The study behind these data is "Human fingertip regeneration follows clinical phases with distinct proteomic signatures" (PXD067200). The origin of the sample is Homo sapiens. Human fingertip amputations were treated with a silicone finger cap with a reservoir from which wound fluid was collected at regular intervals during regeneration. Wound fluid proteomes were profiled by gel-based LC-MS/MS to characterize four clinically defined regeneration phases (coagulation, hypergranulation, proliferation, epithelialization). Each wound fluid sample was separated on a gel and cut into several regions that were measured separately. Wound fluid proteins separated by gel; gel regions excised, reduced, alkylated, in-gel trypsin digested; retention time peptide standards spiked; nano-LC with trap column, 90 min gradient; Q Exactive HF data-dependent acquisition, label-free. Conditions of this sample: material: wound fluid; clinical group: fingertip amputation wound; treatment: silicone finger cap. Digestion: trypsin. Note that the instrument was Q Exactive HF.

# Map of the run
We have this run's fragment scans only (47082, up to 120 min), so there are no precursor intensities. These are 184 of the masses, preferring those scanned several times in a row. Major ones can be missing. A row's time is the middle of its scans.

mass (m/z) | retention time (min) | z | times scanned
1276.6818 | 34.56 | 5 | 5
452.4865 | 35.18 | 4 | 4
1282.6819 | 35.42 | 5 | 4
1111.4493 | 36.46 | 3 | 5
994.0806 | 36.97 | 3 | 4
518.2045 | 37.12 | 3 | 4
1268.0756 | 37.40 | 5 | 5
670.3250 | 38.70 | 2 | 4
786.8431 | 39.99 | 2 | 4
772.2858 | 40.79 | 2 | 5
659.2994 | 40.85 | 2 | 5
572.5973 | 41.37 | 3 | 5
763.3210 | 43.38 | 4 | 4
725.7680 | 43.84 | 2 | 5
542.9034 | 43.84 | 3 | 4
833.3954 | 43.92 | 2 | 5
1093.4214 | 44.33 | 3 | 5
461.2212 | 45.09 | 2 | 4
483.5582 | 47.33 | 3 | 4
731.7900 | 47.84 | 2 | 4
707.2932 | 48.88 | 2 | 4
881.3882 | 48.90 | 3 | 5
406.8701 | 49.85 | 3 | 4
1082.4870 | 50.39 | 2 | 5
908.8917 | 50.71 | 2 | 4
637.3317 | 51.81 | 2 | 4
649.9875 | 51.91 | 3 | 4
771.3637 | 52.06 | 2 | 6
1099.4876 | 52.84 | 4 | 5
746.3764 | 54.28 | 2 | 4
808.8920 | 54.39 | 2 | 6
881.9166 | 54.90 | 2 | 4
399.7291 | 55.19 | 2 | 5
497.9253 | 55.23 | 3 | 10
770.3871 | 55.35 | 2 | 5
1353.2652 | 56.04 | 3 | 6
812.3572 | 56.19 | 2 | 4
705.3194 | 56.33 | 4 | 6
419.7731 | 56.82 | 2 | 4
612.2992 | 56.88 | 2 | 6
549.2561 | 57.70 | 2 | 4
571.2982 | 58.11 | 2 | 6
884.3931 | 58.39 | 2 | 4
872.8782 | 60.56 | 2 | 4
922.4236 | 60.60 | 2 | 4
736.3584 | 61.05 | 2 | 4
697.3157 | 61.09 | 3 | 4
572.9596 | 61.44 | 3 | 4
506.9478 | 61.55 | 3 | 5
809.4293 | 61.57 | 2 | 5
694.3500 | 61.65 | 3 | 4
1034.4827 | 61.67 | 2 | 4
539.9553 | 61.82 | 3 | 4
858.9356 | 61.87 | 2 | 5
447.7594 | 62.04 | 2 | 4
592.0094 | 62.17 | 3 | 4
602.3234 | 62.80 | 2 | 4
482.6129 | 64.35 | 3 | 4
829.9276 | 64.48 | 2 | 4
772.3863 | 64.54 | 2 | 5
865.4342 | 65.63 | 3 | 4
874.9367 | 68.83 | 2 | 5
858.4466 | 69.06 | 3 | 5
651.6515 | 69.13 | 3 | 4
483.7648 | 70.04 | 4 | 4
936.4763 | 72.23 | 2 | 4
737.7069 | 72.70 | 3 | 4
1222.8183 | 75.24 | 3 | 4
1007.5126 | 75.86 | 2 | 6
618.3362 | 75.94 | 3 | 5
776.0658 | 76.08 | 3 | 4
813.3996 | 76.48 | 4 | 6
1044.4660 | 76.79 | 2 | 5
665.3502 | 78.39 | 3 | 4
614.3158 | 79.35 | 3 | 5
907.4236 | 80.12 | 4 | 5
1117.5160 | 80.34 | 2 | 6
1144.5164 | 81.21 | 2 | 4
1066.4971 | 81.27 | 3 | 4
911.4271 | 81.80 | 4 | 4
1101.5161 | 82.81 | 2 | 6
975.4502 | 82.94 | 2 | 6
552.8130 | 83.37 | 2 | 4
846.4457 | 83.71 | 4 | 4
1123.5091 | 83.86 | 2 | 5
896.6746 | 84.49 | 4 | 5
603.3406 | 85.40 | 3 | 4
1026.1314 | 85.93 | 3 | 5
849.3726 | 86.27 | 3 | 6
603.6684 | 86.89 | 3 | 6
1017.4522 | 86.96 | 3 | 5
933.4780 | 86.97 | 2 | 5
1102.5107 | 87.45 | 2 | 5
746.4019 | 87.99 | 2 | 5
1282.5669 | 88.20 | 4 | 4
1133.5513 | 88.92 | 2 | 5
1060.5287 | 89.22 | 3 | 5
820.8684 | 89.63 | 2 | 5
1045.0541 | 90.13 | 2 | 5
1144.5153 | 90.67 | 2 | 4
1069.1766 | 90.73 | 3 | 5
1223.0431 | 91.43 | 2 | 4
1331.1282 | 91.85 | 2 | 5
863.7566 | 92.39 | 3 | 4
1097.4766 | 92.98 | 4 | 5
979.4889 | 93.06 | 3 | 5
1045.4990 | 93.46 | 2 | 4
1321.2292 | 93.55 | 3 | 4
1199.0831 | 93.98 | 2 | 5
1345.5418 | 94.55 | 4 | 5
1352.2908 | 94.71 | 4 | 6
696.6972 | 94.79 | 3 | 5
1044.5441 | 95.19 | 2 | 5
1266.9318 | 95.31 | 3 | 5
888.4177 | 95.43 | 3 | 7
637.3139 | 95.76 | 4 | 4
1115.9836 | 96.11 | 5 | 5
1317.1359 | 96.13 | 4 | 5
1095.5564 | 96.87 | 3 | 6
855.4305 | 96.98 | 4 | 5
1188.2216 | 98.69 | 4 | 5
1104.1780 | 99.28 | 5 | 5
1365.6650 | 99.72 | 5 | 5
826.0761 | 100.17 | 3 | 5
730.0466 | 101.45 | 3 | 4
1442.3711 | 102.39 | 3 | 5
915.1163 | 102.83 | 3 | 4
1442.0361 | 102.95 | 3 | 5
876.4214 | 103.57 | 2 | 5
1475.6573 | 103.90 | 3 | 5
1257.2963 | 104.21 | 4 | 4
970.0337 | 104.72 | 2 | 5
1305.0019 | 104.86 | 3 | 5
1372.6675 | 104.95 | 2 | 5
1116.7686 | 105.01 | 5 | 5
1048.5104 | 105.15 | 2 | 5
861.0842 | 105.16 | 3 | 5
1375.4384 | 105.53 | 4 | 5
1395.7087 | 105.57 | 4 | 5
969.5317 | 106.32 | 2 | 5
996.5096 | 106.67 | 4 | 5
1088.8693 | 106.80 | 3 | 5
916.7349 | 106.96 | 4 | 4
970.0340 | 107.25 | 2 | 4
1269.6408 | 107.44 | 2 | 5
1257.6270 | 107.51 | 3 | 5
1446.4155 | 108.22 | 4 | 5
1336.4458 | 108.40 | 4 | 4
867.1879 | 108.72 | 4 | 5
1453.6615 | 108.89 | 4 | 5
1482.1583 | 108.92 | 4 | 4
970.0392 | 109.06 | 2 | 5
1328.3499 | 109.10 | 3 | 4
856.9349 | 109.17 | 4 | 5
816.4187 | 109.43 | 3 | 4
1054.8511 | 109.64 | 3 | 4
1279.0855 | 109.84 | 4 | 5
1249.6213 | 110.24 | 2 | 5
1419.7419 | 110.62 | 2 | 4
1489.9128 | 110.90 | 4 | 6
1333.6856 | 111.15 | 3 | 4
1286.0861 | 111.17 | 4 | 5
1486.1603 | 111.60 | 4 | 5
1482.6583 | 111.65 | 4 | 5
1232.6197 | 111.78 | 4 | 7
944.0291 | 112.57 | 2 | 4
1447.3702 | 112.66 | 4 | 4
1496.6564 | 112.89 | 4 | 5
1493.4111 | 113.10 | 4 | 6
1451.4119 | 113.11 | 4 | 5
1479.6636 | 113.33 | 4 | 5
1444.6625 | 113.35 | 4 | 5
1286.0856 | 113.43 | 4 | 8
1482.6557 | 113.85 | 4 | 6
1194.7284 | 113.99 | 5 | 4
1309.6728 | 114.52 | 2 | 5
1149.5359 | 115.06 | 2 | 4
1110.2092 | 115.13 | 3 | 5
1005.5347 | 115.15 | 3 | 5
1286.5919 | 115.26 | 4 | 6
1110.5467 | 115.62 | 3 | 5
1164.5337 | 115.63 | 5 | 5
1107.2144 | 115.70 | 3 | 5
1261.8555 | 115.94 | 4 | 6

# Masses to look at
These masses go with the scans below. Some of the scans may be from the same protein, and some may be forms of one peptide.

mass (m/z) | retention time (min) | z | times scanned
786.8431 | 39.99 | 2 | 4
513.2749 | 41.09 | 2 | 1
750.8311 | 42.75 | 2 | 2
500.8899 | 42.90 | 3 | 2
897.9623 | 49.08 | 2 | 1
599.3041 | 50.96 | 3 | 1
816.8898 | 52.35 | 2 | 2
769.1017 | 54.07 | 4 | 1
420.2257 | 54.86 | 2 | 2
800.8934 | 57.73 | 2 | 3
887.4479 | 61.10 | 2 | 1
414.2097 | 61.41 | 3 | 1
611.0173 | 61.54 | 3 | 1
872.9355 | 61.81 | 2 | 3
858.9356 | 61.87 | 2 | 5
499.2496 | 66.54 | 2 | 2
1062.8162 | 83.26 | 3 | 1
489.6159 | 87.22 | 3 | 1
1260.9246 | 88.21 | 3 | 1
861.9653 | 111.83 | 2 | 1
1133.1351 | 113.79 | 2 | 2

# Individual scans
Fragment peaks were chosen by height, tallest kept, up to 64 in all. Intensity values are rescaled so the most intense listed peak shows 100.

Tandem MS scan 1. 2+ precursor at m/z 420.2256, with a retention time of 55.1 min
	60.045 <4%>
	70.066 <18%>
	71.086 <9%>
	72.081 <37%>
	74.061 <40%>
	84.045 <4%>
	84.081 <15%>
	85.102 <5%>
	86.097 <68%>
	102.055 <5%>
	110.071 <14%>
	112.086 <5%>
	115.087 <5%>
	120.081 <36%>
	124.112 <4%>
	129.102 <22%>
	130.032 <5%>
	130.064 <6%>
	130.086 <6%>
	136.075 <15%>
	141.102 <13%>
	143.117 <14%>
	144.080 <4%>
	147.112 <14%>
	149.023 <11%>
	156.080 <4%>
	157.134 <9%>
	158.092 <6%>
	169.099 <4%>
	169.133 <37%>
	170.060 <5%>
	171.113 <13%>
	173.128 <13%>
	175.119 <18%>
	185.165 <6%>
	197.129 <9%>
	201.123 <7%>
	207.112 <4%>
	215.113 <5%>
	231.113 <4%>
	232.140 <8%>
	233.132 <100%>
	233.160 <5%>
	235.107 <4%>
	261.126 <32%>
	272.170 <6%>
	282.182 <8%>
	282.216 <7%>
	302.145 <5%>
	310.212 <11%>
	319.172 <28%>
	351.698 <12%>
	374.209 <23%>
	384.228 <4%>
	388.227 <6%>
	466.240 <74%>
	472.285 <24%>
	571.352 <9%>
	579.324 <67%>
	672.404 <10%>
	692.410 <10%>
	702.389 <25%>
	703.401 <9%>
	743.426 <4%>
Annotation: 233.13 = a2, 466.24 = y4, 86.10 = Imm-L/I, 579.32 = y5, 120.08 = Imm-F, 261.13 = b2, 319.17 = y3, 374.21 = b3, 175.12 = y1, 310.21 = b3-CH4SO, 692.41 = y6, 197.13 = b2-CH4SO, 232.14 = y2, 388.23 = prec-CH4SO++, 158.09 = y1-NH3, 112.09 = Imm-R-NH3, 215.11 = y2-NH3, 302.15 = y3-NH3, 60.05 = Imm-S, 207.11 = FS-CO internal, 235.11 = FS internal
Rank 1: M(ox)LLFSGR (firm, 99%)

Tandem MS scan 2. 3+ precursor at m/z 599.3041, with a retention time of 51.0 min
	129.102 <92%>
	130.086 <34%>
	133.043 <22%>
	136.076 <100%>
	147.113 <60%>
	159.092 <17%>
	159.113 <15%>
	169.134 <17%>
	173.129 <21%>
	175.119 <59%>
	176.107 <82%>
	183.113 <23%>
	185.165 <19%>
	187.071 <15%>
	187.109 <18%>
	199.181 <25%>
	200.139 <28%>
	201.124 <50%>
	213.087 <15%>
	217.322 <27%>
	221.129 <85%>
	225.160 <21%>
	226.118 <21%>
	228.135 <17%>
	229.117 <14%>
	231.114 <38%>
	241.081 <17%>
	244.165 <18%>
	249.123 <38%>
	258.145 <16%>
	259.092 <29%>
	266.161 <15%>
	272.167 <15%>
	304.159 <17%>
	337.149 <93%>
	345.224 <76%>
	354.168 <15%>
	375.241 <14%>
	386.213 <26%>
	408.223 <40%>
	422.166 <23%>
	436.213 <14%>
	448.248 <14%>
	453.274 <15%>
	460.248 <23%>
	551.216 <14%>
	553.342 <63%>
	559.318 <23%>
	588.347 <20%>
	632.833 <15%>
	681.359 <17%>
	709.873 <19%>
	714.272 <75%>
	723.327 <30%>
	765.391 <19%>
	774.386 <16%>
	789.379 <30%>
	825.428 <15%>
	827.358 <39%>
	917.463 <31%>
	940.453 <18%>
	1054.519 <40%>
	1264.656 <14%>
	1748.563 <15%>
Annotation: 221.13 = a2, 345.22 = y3, 175.12 = y1, 1054.52 = y9, 231.11 = b2-H2O, 249.12 = b2, 917.46 = y8, 789.38 = y7, 460.25 = y4, 559.32 = y5, 765.39 = y14-H2O++, 709.87 = y13++, 681.36 = y12++, 774.39 = y14++, 632.83 = y11++, 1264.66 = y11
Rank 1: FTEGPPLHKDDVN(deam)GIR (firm, 99%)

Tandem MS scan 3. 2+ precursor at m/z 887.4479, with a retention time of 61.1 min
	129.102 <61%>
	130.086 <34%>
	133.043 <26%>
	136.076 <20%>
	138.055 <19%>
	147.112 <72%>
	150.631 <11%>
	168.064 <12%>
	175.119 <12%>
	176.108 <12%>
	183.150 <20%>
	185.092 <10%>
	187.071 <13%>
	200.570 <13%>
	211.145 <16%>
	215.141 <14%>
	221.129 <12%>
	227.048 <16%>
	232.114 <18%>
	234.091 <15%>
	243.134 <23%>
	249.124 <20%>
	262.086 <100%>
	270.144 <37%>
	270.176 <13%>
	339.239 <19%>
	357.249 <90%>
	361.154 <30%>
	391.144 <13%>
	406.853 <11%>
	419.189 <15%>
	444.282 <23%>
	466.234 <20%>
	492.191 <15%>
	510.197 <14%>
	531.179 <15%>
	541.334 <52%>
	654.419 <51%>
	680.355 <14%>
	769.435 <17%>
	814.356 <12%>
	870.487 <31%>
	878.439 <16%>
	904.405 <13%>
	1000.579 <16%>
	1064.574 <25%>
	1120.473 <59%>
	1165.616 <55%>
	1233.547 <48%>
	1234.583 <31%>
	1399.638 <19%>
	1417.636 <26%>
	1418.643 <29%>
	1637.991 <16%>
Annotation: 262.09 = TC(cam) internal, 357.25 = y3, 147.11 = y1, 129.10 = y1-H2O, 1120.47 = b9, 1165.62 = y10, 541.33 = y5, 654.42 = y6, 1233.55 = b10, 130.09 = y1-NH3, 870.49 = y8, 361.15 = C(cam)TV internal, 1418.64 = b12 isotope, 133.04 = Imm-C(cam), 1417.64 = b12, 1064.57 = y9, 444.28 = y4, 183.15 = LP-CO internal, 249.12 = b2, 1399.64 = b12-H2O, 339.24 = y3-H2O, 769.44 = y7, 878.44 = prec-H2O++, 211.15 = LP internal, 492.19 = b4-H2O, 234.09 = TC(cam)-CO internal, 510.20 = b4, 391.14 = b3-H2O, 904.41 = b7, 221.13 = a2, 185.09 = PS internal
Rank 1: FTC(cam)TVTH(cam)TDLPSPLK (good, 90%)

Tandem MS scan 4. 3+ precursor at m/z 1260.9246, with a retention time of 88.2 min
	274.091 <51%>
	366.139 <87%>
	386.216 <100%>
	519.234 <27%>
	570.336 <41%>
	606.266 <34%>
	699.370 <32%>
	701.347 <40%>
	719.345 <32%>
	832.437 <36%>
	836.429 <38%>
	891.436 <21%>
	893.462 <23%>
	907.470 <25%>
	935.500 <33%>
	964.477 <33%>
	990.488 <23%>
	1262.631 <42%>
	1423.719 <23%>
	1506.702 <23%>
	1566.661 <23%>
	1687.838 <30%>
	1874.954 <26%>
Annotation: no assignments
Rank 1: no peptide assigned

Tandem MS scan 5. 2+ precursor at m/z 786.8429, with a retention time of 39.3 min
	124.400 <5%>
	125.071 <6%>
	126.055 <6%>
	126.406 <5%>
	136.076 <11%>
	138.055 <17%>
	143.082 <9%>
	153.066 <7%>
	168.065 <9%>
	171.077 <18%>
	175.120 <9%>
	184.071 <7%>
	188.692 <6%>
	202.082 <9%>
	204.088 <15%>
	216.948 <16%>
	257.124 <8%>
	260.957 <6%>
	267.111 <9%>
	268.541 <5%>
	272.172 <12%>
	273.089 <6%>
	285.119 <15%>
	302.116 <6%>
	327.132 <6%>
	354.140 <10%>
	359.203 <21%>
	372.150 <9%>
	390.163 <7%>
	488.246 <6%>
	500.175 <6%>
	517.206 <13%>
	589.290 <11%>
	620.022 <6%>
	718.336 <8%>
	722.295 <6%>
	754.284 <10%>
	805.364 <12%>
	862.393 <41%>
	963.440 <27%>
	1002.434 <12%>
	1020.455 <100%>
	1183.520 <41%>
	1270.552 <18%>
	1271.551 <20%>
Annotation: 1020.46 = y10, 1183.52 = y11, 862.39 = y8, 963.44 = y9, 359.20 = y3, 1271.55 = y12 isotope, 1270.55 = y12, 285.12 = b4-H2O, 1002.43 = y10-H2O, 805.36 = y7, 272.17 = y2, 589.29 = y5, 136.08 = Imm-Y, 175.12 = y1, 372.15 = b5-H2O, 202.08 = b3, 718.34 = y6, 184.07 = b3-H2O, 390.16 = b5, 488.25 = y4
Rank 1: GGSTSYGTGSETESPR (firm, 99%)

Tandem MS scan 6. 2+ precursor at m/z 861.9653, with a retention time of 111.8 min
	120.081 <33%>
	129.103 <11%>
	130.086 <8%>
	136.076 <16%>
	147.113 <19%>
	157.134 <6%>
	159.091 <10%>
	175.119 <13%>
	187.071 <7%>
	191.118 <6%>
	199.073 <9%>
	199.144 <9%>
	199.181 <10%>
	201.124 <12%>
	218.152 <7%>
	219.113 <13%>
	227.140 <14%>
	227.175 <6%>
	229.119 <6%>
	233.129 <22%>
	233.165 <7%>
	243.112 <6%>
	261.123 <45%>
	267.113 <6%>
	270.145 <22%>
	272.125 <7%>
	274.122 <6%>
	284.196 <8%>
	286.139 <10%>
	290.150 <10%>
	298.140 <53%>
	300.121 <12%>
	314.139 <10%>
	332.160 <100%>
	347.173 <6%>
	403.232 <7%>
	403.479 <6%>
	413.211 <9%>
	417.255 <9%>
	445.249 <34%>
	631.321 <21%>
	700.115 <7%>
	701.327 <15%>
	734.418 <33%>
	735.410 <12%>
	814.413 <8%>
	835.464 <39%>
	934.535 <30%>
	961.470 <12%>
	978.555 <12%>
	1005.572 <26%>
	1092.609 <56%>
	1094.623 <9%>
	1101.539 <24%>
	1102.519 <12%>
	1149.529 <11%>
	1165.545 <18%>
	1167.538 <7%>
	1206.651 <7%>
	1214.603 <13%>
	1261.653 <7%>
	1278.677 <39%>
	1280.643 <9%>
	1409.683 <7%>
Annotation: 332.16 = b3, 1092.61 = y10, 261.12 = b2, 835.46 = y7, 1278.68 = y11, 445.25 = b4, 120.08 = Imm-F, 734.42 = y6, 934.54 = y8, 1005.57 = y9, 233.13 = a2, 631.32 = b5, 219.11 = FA internal, 175.12 = y1, 201.12 = VT internal, 159.09 = Imm-W, 1261.65 = y11-NH3, 243.11 = b2-H2O, 191.12 = FA-CO internal
Rank 1: (ac)-AFALWSAVTPLTFTR (good, 85%)

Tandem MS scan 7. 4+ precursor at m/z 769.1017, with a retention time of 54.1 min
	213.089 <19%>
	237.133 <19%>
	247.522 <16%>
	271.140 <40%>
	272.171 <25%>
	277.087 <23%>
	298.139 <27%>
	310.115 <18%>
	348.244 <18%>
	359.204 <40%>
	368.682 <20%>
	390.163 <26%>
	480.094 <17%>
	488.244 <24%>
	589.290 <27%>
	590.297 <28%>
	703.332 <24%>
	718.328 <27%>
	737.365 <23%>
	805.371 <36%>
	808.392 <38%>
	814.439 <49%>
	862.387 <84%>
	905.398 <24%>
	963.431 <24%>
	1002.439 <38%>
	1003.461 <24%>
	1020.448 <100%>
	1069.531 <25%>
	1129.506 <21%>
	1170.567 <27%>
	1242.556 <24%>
Annotation: 1020.45 = y10, 862.39 = y8, 359.20 = y3, 1002.44 = y10-H2O, 805.37 = y7, 590.30 = y5 isotope, 589.29 = y5, 718.33 = y6, 390.16 = b3, 272.17 = y2, 963.43 = y9, 1242.56 = b24++, 488.24 = y4, 905.40 = b26+++, 277.09 = b2
Rank 1: M(ox)ELERPGGN(deam)EITRGGSTSYGTGSETESPR at M+1 (fair, 75%); M(ox)ELERPGGNEITRGGSTSYGTGSETESPR at M+2 (speculative, 15%)
The extra dalton could be deamidation or an isotope peak.

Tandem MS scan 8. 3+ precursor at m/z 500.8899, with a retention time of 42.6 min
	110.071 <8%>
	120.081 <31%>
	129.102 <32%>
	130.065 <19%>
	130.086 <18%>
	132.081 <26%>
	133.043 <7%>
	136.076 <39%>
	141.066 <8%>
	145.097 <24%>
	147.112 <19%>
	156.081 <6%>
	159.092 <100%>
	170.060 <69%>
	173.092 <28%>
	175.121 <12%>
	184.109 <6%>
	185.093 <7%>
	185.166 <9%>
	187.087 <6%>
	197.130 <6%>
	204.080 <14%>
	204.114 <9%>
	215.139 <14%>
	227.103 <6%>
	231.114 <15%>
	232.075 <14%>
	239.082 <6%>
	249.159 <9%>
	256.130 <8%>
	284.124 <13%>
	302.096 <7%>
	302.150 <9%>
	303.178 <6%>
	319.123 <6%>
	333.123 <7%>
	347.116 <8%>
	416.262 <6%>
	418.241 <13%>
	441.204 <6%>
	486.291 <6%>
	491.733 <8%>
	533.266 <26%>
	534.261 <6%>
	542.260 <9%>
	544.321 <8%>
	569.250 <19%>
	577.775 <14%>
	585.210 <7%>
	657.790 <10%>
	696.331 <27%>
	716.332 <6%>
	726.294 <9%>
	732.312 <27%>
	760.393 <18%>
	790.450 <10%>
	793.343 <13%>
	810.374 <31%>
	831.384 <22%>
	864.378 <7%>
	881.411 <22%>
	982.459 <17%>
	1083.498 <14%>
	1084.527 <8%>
Annotation: 159.09 = Imm-W, 136.08 = Imm-Y, 129.10 = y1-H2O, 810.37 = y6, 173.09 = AT internal, 696.33 = y5, 533.27 = y4, 145.10 = AT-CO internal, 881.41 = y7, 147.11 = y1, 130.09 = y1-NH3, 982.46 = y8, 204.08 = C(cam)A-CO internal, 1083.50 = y9, 232.08 = C(cam)A internal, 577.78 = y10++, 418.24 = y3, 793.34 = y6-NH3, 657.79 = y11++, 542.26 = y9++, 491.73 = y8++, 347.12 = b2, 864.38 = y7-NH3, 133.04 = Imm-C(cam), 333.12 = C(cam)AT internal, 319.12 = a2
Rank 1: WC(cam)ATTANYDRDK (firm, 99%)

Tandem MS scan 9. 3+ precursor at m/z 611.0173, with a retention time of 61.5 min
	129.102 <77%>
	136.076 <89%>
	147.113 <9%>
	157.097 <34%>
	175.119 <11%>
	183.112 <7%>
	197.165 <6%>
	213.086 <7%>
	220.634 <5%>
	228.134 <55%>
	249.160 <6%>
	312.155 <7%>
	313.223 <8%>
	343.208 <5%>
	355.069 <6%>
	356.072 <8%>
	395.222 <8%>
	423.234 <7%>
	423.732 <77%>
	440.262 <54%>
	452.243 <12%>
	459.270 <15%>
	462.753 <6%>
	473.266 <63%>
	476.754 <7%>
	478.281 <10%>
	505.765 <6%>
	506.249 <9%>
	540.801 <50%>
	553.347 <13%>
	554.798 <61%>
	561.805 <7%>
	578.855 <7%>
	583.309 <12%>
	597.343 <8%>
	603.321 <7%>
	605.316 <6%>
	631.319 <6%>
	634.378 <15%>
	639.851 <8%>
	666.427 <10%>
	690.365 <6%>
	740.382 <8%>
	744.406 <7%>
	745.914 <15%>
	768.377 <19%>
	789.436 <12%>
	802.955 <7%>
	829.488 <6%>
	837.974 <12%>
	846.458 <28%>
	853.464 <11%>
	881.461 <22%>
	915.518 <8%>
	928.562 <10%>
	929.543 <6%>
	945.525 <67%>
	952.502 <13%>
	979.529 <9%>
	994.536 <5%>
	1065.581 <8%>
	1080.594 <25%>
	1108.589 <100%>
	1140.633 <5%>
Annotation: no assignments
Rank 1: not identified

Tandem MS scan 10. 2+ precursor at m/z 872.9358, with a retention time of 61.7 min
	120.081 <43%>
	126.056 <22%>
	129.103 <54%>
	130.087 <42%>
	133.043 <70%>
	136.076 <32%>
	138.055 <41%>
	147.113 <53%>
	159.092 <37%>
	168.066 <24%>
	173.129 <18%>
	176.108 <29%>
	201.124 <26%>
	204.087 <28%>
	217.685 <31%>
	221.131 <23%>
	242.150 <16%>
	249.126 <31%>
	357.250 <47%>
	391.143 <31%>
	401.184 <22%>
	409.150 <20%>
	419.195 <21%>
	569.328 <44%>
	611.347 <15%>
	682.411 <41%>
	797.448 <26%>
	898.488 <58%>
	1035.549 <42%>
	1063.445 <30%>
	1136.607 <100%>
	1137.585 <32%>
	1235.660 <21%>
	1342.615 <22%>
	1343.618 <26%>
Against scan 3, this peptide measures about 29.02 Da lighter. Recurring here: scan 3's b2, y1 and y3. Shifted by that mass: that scan's y9 to 1035.55, y10 to 1136.61.
Annotation: 1136.61 = y10, 133.04 = Imm-C(cam), 898.49 = y8, 129.10 = y1-H2O, 147.11 = y1, 357.25 = y3, 569.33 = y5, 120.08 = Imm-F, 1035.55 = y9, 130.09 = y1-NH3, 682.41 = y6, 391.14 = b3-H2O, 249.13 = b2, 1063.45 = b9, 797.45 = y7, 201.12 = TV internal, 221.13 = a2, 1235.66 = y11, 409.15 = b3, 173.13 = TV-CO internal
Rank 1: FTC(cam)TVTHTDLPS(fo)PLK (good, 90%)

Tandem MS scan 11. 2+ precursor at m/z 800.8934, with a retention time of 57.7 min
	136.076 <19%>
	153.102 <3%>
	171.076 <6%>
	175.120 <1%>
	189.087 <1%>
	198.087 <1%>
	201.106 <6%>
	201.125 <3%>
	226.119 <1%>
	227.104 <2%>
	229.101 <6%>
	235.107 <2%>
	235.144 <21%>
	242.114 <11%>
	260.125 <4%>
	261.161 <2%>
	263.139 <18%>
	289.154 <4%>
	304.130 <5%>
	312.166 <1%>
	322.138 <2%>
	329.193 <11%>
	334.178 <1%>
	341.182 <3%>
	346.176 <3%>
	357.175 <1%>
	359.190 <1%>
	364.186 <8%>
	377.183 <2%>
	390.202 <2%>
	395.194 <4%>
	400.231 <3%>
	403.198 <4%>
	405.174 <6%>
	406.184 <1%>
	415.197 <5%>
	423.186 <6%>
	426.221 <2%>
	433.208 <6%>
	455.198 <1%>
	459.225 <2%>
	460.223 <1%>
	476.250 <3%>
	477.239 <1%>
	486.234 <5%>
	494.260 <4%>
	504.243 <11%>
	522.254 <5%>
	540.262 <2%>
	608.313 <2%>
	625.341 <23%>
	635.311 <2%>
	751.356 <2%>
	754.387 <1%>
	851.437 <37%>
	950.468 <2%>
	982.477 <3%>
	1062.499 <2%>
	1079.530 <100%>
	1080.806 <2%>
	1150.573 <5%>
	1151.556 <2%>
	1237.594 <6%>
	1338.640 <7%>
Annotation: 1079.53 = y10, 851.44 = y8, 625.34 = y6, 235.14 = a2, 136.08 = Imm-Y, 263.14 = b2, 329.19 = y3, 504.24 = b5-H2O, 242.11 = TSA-H2O internal, 364.19 = b3, 1338.64 = y13, 1237.59 = y12, 229.10 = PM internal, 171.08 = TS-H2O internal, 433.21 = b4-H2O, 201.11 = PM-CO internal, 1150.57 = y11, 522.25 = b5, 260.13 = TSA internal, 494.26 = a5, 982.48 = y9, 400.23 = y4, 346.18 = b3-H2O, 201.13 = VT internal, 426.22 = y8++, 227.10 = PE internal, 1062.50 = y10-NH3, 608.31 = y6-NH3, 540.26 = y10++, 455.20 = PMPE internal, 754.39 = y7, 189.09 = TS internal, 359.19 = VTSA internal, 175.12 = y1, 312.17 = y3-NH3, 226.12 = PQ internal, 357.18 = TSAP internal
Rank 1: YVTSAPMPEPQAPGR (firm, 99%)

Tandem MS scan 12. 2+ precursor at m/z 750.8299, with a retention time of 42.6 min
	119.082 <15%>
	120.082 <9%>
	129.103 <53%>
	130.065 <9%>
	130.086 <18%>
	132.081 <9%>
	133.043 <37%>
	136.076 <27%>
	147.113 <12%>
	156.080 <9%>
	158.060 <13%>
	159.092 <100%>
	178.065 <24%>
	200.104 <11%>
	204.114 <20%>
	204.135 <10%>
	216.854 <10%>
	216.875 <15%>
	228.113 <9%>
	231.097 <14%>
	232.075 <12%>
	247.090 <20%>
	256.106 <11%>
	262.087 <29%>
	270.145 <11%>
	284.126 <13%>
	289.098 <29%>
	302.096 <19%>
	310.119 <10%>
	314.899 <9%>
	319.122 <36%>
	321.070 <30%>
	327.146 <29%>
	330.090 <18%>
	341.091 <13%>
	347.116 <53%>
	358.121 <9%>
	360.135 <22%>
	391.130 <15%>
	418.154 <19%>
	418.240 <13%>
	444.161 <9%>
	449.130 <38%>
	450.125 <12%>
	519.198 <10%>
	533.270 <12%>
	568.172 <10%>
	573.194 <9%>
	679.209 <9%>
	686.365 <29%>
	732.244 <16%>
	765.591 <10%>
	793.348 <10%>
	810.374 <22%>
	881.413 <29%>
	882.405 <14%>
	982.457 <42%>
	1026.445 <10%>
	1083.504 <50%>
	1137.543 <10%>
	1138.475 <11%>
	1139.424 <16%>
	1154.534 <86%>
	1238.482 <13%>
Same neutral mass as scan 8, at another charge and at about the same time. Recurring here: that scan's b2, y1, y3, y4, y6, y7, y8 and y9.
Annotation: 159.09 = Imm-W, 1154.53 = y10, 347.12 = b2, 129.10 = y1-H2O, 1083.50 = y9, 982.46 = y8, 133.04 = Imm-C(cam), 319.12 = a2, 881.41 = y7, 136.08 = Imm-Y, 810.37 = y6, 418.15 = b3, 130.09 = y1-NH3, 418.24 = y3, 147.11 = y1, 232.08 = C(cam)A internal, 533.27 = y4, 793.35 = y6-NH3, 519.20 = b4
Rank 1: WC(cam)ATTANYDRDK (firm, 99%)

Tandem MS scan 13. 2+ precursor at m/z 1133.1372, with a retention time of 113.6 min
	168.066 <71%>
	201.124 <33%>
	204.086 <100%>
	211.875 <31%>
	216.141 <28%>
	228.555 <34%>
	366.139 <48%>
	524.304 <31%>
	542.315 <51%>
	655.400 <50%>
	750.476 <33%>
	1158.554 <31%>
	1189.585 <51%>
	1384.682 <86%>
Annotation: 1384.68 = y12, 542.32 = b5, 655.40 = b6, 201.12 = a2, 750.48 = b7-H2O, 524.30 = b5-H2O
Rank 1: DLSLLILLPEDINGLEQLEK (tentative, 60%)

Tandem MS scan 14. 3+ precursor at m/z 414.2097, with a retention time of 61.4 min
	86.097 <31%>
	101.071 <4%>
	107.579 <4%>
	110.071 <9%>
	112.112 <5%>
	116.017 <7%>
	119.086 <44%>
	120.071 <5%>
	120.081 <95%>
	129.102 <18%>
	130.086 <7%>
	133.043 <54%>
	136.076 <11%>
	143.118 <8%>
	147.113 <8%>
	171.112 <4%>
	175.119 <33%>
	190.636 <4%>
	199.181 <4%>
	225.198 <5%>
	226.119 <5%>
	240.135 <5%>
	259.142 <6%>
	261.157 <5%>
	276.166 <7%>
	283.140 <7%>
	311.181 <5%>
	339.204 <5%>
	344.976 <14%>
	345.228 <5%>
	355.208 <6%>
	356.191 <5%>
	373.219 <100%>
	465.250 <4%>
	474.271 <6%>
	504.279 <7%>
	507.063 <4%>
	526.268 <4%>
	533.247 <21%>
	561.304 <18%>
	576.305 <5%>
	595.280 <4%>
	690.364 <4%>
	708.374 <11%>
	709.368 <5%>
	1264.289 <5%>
Annotation: 373.22 = y3, 120.08 = Imm-F, 133.04 = Imm-C(cam), 175.12 = y1, 86.10 = Imm-L/I, 533.25 = y4, 561.30 = b5, 708.37 = b6, 276.17 = y2, 504.28 = b4, 355.21 = y3-H2O, 259.14 = y2-NH3, 339.20 = b3-H2O, 356.19 = y3-NH3, 226.12 = b2-H2O, 261.16 = LF internal, 690.36 = b6-H2O, 465.25 = LFGF internal
Rank 1: DKLFGFC(cam)PTR (firm, 99%)

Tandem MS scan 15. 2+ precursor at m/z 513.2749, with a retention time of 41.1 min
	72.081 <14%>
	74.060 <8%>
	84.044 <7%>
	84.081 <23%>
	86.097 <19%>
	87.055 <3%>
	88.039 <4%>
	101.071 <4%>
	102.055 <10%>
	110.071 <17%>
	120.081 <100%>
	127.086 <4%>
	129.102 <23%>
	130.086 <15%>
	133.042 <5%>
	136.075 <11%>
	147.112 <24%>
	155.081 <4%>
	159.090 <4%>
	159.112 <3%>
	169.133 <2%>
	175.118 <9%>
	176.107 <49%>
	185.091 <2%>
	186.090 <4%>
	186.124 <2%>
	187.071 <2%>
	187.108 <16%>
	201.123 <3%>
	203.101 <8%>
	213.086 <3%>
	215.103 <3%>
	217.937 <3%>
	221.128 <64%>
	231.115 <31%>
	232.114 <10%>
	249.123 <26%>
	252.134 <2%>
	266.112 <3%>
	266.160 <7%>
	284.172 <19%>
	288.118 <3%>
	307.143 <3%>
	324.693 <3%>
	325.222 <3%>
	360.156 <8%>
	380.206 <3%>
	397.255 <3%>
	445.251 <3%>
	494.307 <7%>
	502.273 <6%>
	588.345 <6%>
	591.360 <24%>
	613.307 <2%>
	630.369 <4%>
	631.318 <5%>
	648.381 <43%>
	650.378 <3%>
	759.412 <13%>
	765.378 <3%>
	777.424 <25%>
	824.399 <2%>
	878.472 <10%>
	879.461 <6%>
Compared with scan 2, this peptide measures about 770.36 Da lighter. Shared peaks include that scan's b2. Shifted by that mass, divided by the ion's charge: that scan's y8 to 147.11 (y1 here), y9 to 284.17 (y2 here), y11 to 494.31 (y4 here), y13++ to 324.69 (y6++ here).
Annotation: 120.08 = Imm-F, 221.13 = a2, 648.38 = y6, 231.12 = b2-H2O, 249.12 = b2, 777.42 = y7, 147.11 = y1, 591.36 = y5, 129.10 = y1-H2O, 84.08 = Imm-K-NH3, 284.17 = y2, 86.10 = Imm-L/I, 110.07 = Imm-H, 130.09 = y1-NH3, 759.41 = y7-H2O, 102.06 = Imm-E, 878.47 = y8, 360.16 = b3-H2O, 74.06 = Imm-T, 84.04 = Imm-E-H2O, 494.31 = y4, 266.16 = y2-H2O, 127.09 = GP-CO internal, 155.08 = GP internal, 288.12 = TEG internal, 380.21 = y7-H2O++, 397.26 = y3, 324.69 = y6++, 252.13 = GPP internal, 187.07 = EG internal
Rank 1: FTEGPPLHK (firm, 99%)

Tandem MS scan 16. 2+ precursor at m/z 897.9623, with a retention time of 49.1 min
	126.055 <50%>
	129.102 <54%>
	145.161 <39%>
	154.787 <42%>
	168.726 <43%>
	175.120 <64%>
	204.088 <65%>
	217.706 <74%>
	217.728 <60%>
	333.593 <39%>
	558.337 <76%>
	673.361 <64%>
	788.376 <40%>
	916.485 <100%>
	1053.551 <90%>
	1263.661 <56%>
Compared with scan 2, the neutral mass is about 0.98 Da lighter. Shared peaks include that scan's y1. Shifted by that mass: that scan's y5 to 558.34, y8 to 916.49, y9 to 1053.55, y11 to 1263.66.
Annotation: 916.49 = y8, 1053.55 = y9, 558.34 = y5, 673.36 = y6, 175.12 = y1, 1263.66 = y11, 788.38 = y7
Rank 1: FTEGPPLHKDDVNGIR (good, 90%)

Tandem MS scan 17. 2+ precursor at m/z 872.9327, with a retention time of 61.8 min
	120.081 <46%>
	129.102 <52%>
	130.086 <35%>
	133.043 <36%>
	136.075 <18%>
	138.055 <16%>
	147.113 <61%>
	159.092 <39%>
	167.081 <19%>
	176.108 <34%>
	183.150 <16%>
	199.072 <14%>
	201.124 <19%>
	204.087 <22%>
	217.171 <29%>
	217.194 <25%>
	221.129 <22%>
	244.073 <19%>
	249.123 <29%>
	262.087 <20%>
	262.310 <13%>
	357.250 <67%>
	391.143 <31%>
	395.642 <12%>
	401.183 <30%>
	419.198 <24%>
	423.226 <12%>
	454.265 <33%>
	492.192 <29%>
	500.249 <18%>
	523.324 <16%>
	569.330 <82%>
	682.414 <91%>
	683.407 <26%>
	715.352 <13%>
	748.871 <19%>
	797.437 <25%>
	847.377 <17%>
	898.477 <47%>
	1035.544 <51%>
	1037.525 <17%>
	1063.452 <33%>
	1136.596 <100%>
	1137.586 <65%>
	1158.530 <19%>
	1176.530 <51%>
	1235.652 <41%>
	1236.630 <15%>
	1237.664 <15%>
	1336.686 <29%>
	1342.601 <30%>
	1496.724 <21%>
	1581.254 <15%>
The same precursor as scan 10 and at about the same time. Recurring here: scan 10's y3, y5, y6, y7, y8, y9, y10 and y11.
Annotation: 1136.60 = y10, 682.41 = y6, 569.33 = y5, 357.25 = y3, 147.11 = y1, 129.10 = y1-H2O, 1035.54 = y9, 1176.53 = b10, 898.48 = y8, 120.08 = Imm-F, 1235.65 = y11, 133.04 = Imm-C(cam), 130.09 = y1-NH3, 1063.45 = b9, 454.27 = y4-H2O, 391.14 = b3-H2O, 249.12 = b2, 492.19 = b4-H2O, 1336.69 = y12, 797.44 = y7, 221.13 = a2, 1496.72 = y13, 262.09 = TC(cam) internal, 748.87 = y13++, 201.12 = TV internal, 1158.53 = b10-H2O, 244.07 = TC(cam)-H2O internal, 847.38 = b7, 423.23 = LPS(fo)P internal
Rank 1: FTC(cam)TVTHTDLPS(fo)PLK (good, 90%)

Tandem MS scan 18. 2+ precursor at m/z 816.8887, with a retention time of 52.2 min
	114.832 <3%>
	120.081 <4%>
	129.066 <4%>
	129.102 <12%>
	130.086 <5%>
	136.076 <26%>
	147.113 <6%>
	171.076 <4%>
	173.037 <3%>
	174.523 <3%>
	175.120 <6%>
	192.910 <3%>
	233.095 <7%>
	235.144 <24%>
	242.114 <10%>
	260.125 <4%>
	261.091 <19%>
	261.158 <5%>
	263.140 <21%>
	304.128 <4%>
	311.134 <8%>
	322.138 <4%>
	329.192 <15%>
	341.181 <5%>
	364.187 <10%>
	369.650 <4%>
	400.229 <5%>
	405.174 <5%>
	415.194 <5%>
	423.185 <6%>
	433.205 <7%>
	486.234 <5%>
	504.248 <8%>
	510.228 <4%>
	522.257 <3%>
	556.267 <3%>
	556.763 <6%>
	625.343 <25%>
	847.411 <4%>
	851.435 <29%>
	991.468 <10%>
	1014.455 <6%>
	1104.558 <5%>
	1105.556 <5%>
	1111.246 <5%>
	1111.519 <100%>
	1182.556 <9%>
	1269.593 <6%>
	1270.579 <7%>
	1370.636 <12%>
Against scan 11, the neutral mass is about 31.99 Da heavier. Shared peaks include scan 11's b2, b3, b5, y1, y3, y4, y6 and y8. Moved by the same mass, divided by the ion's charge: scan 11's y9 to 1014.46, y10 to 1111.52, y10++ to 556.27, y11 to 1182.56, y12 to 1269.59.
Annotation: 1111.52 = y10, 851.44 = y8, 136.08 = Imm-Y, 625.34 = y6, 235.14 = a2, 263.14 = b2, 261.09 = PM(diox) internal, 329.19 = y3, 1370.64 = y13, 364.19 = b3, 242.11 = TSA-H2O internal, 1182.56 = y11, 504.25 = b5-H2O, 233.10 = PM(diox)-CO internal, 433.21 = b4-H2O, 1269.59 = y12, 1014.46 = y9, 175.12 = y1, 400.23 = y4, 260.13 = TSA internal, 556.27 = y10++, 522.26 = b5
Rank 1: YVTSAPM(diox)PEPQAPGR (good, 90%)

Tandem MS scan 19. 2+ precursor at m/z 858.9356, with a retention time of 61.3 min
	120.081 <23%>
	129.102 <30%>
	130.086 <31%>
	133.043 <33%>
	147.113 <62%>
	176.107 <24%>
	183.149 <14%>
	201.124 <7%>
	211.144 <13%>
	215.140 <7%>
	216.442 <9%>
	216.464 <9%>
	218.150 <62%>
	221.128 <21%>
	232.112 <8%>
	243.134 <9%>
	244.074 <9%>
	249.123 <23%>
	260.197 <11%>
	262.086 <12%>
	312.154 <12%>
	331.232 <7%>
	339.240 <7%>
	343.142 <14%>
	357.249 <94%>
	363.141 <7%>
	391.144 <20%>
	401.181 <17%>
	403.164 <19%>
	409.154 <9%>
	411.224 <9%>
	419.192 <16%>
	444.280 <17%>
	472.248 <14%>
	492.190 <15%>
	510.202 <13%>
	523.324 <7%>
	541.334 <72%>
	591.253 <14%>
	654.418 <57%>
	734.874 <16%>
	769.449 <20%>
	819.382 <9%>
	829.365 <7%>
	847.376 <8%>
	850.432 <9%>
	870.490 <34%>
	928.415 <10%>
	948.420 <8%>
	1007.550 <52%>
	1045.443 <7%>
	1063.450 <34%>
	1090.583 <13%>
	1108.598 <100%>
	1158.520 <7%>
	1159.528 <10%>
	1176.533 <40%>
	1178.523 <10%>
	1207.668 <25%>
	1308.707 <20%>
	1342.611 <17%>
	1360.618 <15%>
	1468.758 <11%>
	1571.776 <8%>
Relative to scan 3, the neutral mass is about 57.02 Da lighter. Shared peaks include scan 3's b4, y1, y3, y4, y5, y6, y7 and y8. Moved by the same mass: that scan's b7 to 847.38, b9 to 1063.45, b10 to 1176.53, b12 to 1360.62, y9 to 1007.55.
Annotation: 1108.60 = y10, 357.25 = y3, 541.33 = y5, 147.11 = y1, 654.42 = y6, 1007.55 = y9, 1176.53 = b10, 870.49 = y8, 1063.45 = b9, 133.04 = Imm-C(cam), 130.09 = y1-NH3, 129.10 = y1-H2O, 1207.67 = y11, 120.08 = Imm-F, 249.12 = b2, 221.13 = a2, 1308.71 = y12, 391.14 = b3-H2O, 769.45 = y7, 444.28 = y4, 1342.61 = b12-H2O, 734.87 = y13++, 1360.62 = b12, 492.19 = b4-H2O, 591.25 = b5-H2O, 183.15 = LP-CO internal, 211.14 = LP internal, 1090.58 = y10-H2O, 510.20 = b4, 262.09 = TC(cam) internal, 260.20 = y2, 819.38 = a7, 409.15 = b3, 244.07 = TC(cam)-H2O internal, 948.42 = b8, 847.38 = b7, 829.37 = b7-H2O, 523.32 = y5-H2O, 339.24 = y3-H2O, 1045.44 = b9-H2O, 201.12 = TV internal, 1158.52 = b10-H2O
Rank 1: FTC(cam)TVTHTDLPSPLK (firm, 99%)

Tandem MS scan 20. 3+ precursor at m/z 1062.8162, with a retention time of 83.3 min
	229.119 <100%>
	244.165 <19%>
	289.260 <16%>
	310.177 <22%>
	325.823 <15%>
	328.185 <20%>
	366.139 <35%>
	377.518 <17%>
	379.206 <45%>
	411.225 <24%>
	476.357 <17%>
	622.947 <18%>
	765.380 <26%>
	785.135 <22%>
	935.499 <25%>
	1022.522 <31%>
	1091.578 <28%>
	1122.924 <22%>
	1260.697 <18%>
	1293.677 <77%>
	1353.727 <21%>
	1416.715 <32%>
Annotation: 229.12 = b2, 310.18 = b3-H2O, 328.19 = b3
Rank 1: DIVEYYNDSNGSHVLQGRFGC(cam)EIENNR at M+1 (tentative, 45%); DIVEYYNDSN(deam)GSHVLQGRFGC(cam)EIENNR (speculative, 10%)
The extra dalton could be deamidation or an isotope peak.

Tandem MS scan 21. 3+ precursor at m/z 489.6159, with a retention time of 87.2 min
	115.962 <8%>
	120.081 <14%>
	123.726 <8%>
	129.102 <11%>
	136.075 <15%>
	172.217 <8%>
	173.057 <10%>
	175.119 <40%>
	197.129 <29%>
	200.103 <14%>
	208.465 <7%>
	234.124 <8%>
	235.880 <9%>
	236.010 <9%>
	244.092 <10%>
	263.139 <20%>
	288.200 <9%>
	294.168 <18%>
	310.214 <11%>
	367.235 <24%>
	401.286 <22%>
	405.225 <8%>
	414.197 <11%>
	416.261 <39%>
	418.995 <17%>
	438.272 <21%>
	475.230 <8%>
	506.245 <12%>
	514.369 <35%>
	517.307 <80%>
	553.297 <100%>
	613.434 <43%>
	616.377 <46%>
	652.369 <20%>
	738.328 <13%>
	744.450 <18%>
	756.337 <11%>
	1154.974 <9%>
Annotation: 553.30 = b6, 517.31 = y5, 616.38 = y6, 175.12 = y1, 416.26 = y4, 197.13 = b2, 367.24 = b4, 438.27 = b5, 652.37 = b7, 200.10 = AQ internal, 414.20 = DVAQ internal, 310.21 = b3, 244.09 = GAD internal, 288.20 = y2
Rank 1: (+26)-LGLGADVAQVTGALR (good, 90%)

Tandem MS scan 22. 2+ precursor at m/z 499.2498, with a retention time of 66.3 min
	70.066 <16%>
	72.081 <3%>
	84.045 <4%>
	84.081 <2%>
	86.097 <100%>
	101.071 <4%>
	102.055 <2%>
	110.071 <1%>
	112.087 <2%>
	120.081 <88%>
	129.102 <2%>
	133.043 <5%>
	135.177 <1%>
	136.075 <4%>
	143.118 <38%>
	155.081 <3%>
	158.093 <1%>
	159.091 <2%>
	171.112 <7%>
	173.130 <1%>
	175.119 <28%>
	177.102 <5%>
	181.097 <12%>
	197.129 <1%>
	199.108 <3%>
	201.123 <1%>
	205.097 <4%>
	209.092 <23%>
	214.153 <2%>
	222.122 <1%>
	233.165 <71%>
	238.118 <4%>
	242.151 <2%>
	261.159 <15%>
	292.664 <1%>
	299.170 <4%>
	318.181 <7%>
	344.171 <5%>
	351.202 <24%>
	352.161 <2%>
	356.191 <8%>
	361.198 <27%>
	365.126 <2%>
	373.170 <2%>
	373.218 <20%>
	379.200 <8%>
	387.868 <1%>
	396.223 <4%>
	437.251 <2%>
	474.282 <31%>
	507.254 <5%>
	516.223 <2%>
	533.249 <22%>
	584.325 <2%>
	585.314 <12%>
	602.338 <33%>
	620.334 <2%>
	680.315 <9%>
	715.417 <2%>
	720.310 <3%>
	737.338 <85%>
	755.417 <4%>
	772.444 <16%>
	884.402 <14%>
Relative to scan 14, this peptide measures about 243.12 Da lighter. The peaks in common include scan 14's y1, y3 and y4. Moved by the same mass: scan 14's b4 to 261.16 (b2 here), b5 to 318.18 (b3 here).
Annotation: 86.10 = Imm-L/I, 120.08 = Imm-F, 737.34 = y6, 233.17 = a2, 175.12 = y1, 533.25 = y4, 373.22 = y3, 70.07 = Imm-P, 261.16 = b2, 884.40 = y7, 181.10 = PT-H2O internal, 680.32 = y5, 356.19 = y3-NH3, 171.11 = PT-CO internal, 318.18 = b3, 177.10 = FG-CO internal, 133.04 = Imm-C(cam), 205.10 = FG internal, 199.11 = PT internal, 720.31 = y6-NH3, 516.22 = y4-NH3, 112.09 = Imm-R-NH3, 365.13 = GFC(cam) internal, 158.09 = y1-NH3
Rank 1: LFGFC(cam)PTR (firm, 99%)

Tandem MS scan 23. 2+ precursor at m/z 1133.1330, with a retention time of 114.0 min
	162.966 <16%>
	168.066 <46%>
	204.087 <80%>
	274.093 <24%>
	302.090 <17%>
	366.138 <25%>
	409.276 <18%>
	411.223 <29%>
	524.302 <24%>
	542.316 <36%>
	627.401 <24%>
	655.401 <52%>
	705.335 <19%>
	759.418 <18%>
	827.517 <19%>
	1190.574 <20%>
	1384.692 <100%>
Annotation: 1384.69 = y12, 655.40 = b6, 542.32 = b5, 411.22 = b4-H2O, 524.30 = b5-H2O, 759.42 = y6
Rank 1: DLSLLILLPEDINGLEQLEK (tentative, 60%)

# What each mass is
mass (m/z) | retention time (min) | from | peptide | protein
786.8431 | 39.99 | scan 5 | GGSTSYGTGSETESPR | FGA
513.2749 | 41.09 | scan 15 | FTEGPPLHK | MMP9
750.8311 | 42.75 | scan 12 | WC(cam)ATTANYDRDK | MMP9
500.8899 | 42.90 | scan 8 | WC(cam)ATTANYDRDK | MMP9
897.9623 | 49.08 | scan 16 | FTEGPPLHKDDVNGIR | MMP9
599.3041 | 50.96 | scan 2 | FTEGPPLHKDDVN(deam)GIR | MMP9
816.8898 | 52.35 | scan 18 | YVTSAPM(diox)PEPQAPGR | IGHM (or a close relative)
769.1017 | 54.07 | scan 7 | M(ox)ELERPGGN(deam)EITRGGSTSYGTGSETESPR at M+1 (uncertain) | FGA
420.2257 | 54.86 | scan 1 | M(ox)LLFSGR | MMP9
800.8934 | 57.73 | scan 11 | YVTSAPMPEPQAPGR | IGHM (or a close relative)
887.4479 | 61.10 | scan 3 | FTC(cam)TVTH(cam)TDLPSPLK | IGHM (or a close relative)
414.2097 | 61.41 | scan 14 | DKLFGFC(cam)PTR | MMP9
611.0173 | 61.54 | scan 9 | unassigned | -
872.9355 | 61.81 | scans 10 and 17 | FTC(cam)TVTHTDLPS(fo)PLK | IGHM (or a close relative)
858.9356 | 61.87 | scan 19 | FTC(cam)TVTHTDLPSPLK | IGHM (or a close relative)
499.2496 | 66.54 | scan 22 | LFGFC(cam)PTR | MMP9
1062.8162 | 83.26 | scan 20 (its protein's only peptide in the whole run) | DIVEYYNDSNGSHVLQGRFGC(cam)EIENNR at M+1 (only a guess) | AZGP1, if the peptide is right (rests on one peptide)
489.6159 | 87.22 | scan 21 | (+26)-LGLGADVAQVTGALR | MMP9
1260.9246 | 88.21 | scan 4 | unassigned | -
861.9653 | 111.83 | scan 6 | (ac)-AFALWSAVTPLTFTR | MMP9
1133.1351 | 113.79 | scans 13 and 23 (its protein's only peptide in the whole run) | DLSLLILLPEDINGLEQLEK (uncertain) | SERPINB10, if the peptide is right (rests on one peptide)

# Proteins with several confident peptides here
- Scans 1, 2, 6, 8, 12, 14, 15, 16, 21 and 22: 8 peptides of Matrix metalloproteinase-9 (MMP9, P14780). These scans cover residues 144-158, 313-332, 425-440, 604-618 and 624-630 of its 707 residues.
- Scans 3, 10, 11, 17, 18 and 19: 2 peptides of Immunoglobulin heavy constant mu (IGHM, P01871). These scans cover residues 301-315 and 377-391 of its 474 residues. Each could also come from a close relative.
- Scans 5 and 7: 2 peptides of Fibrinogen alpha chain (FGA, P02671). These scans cover residues 259-287 of its 866 residues.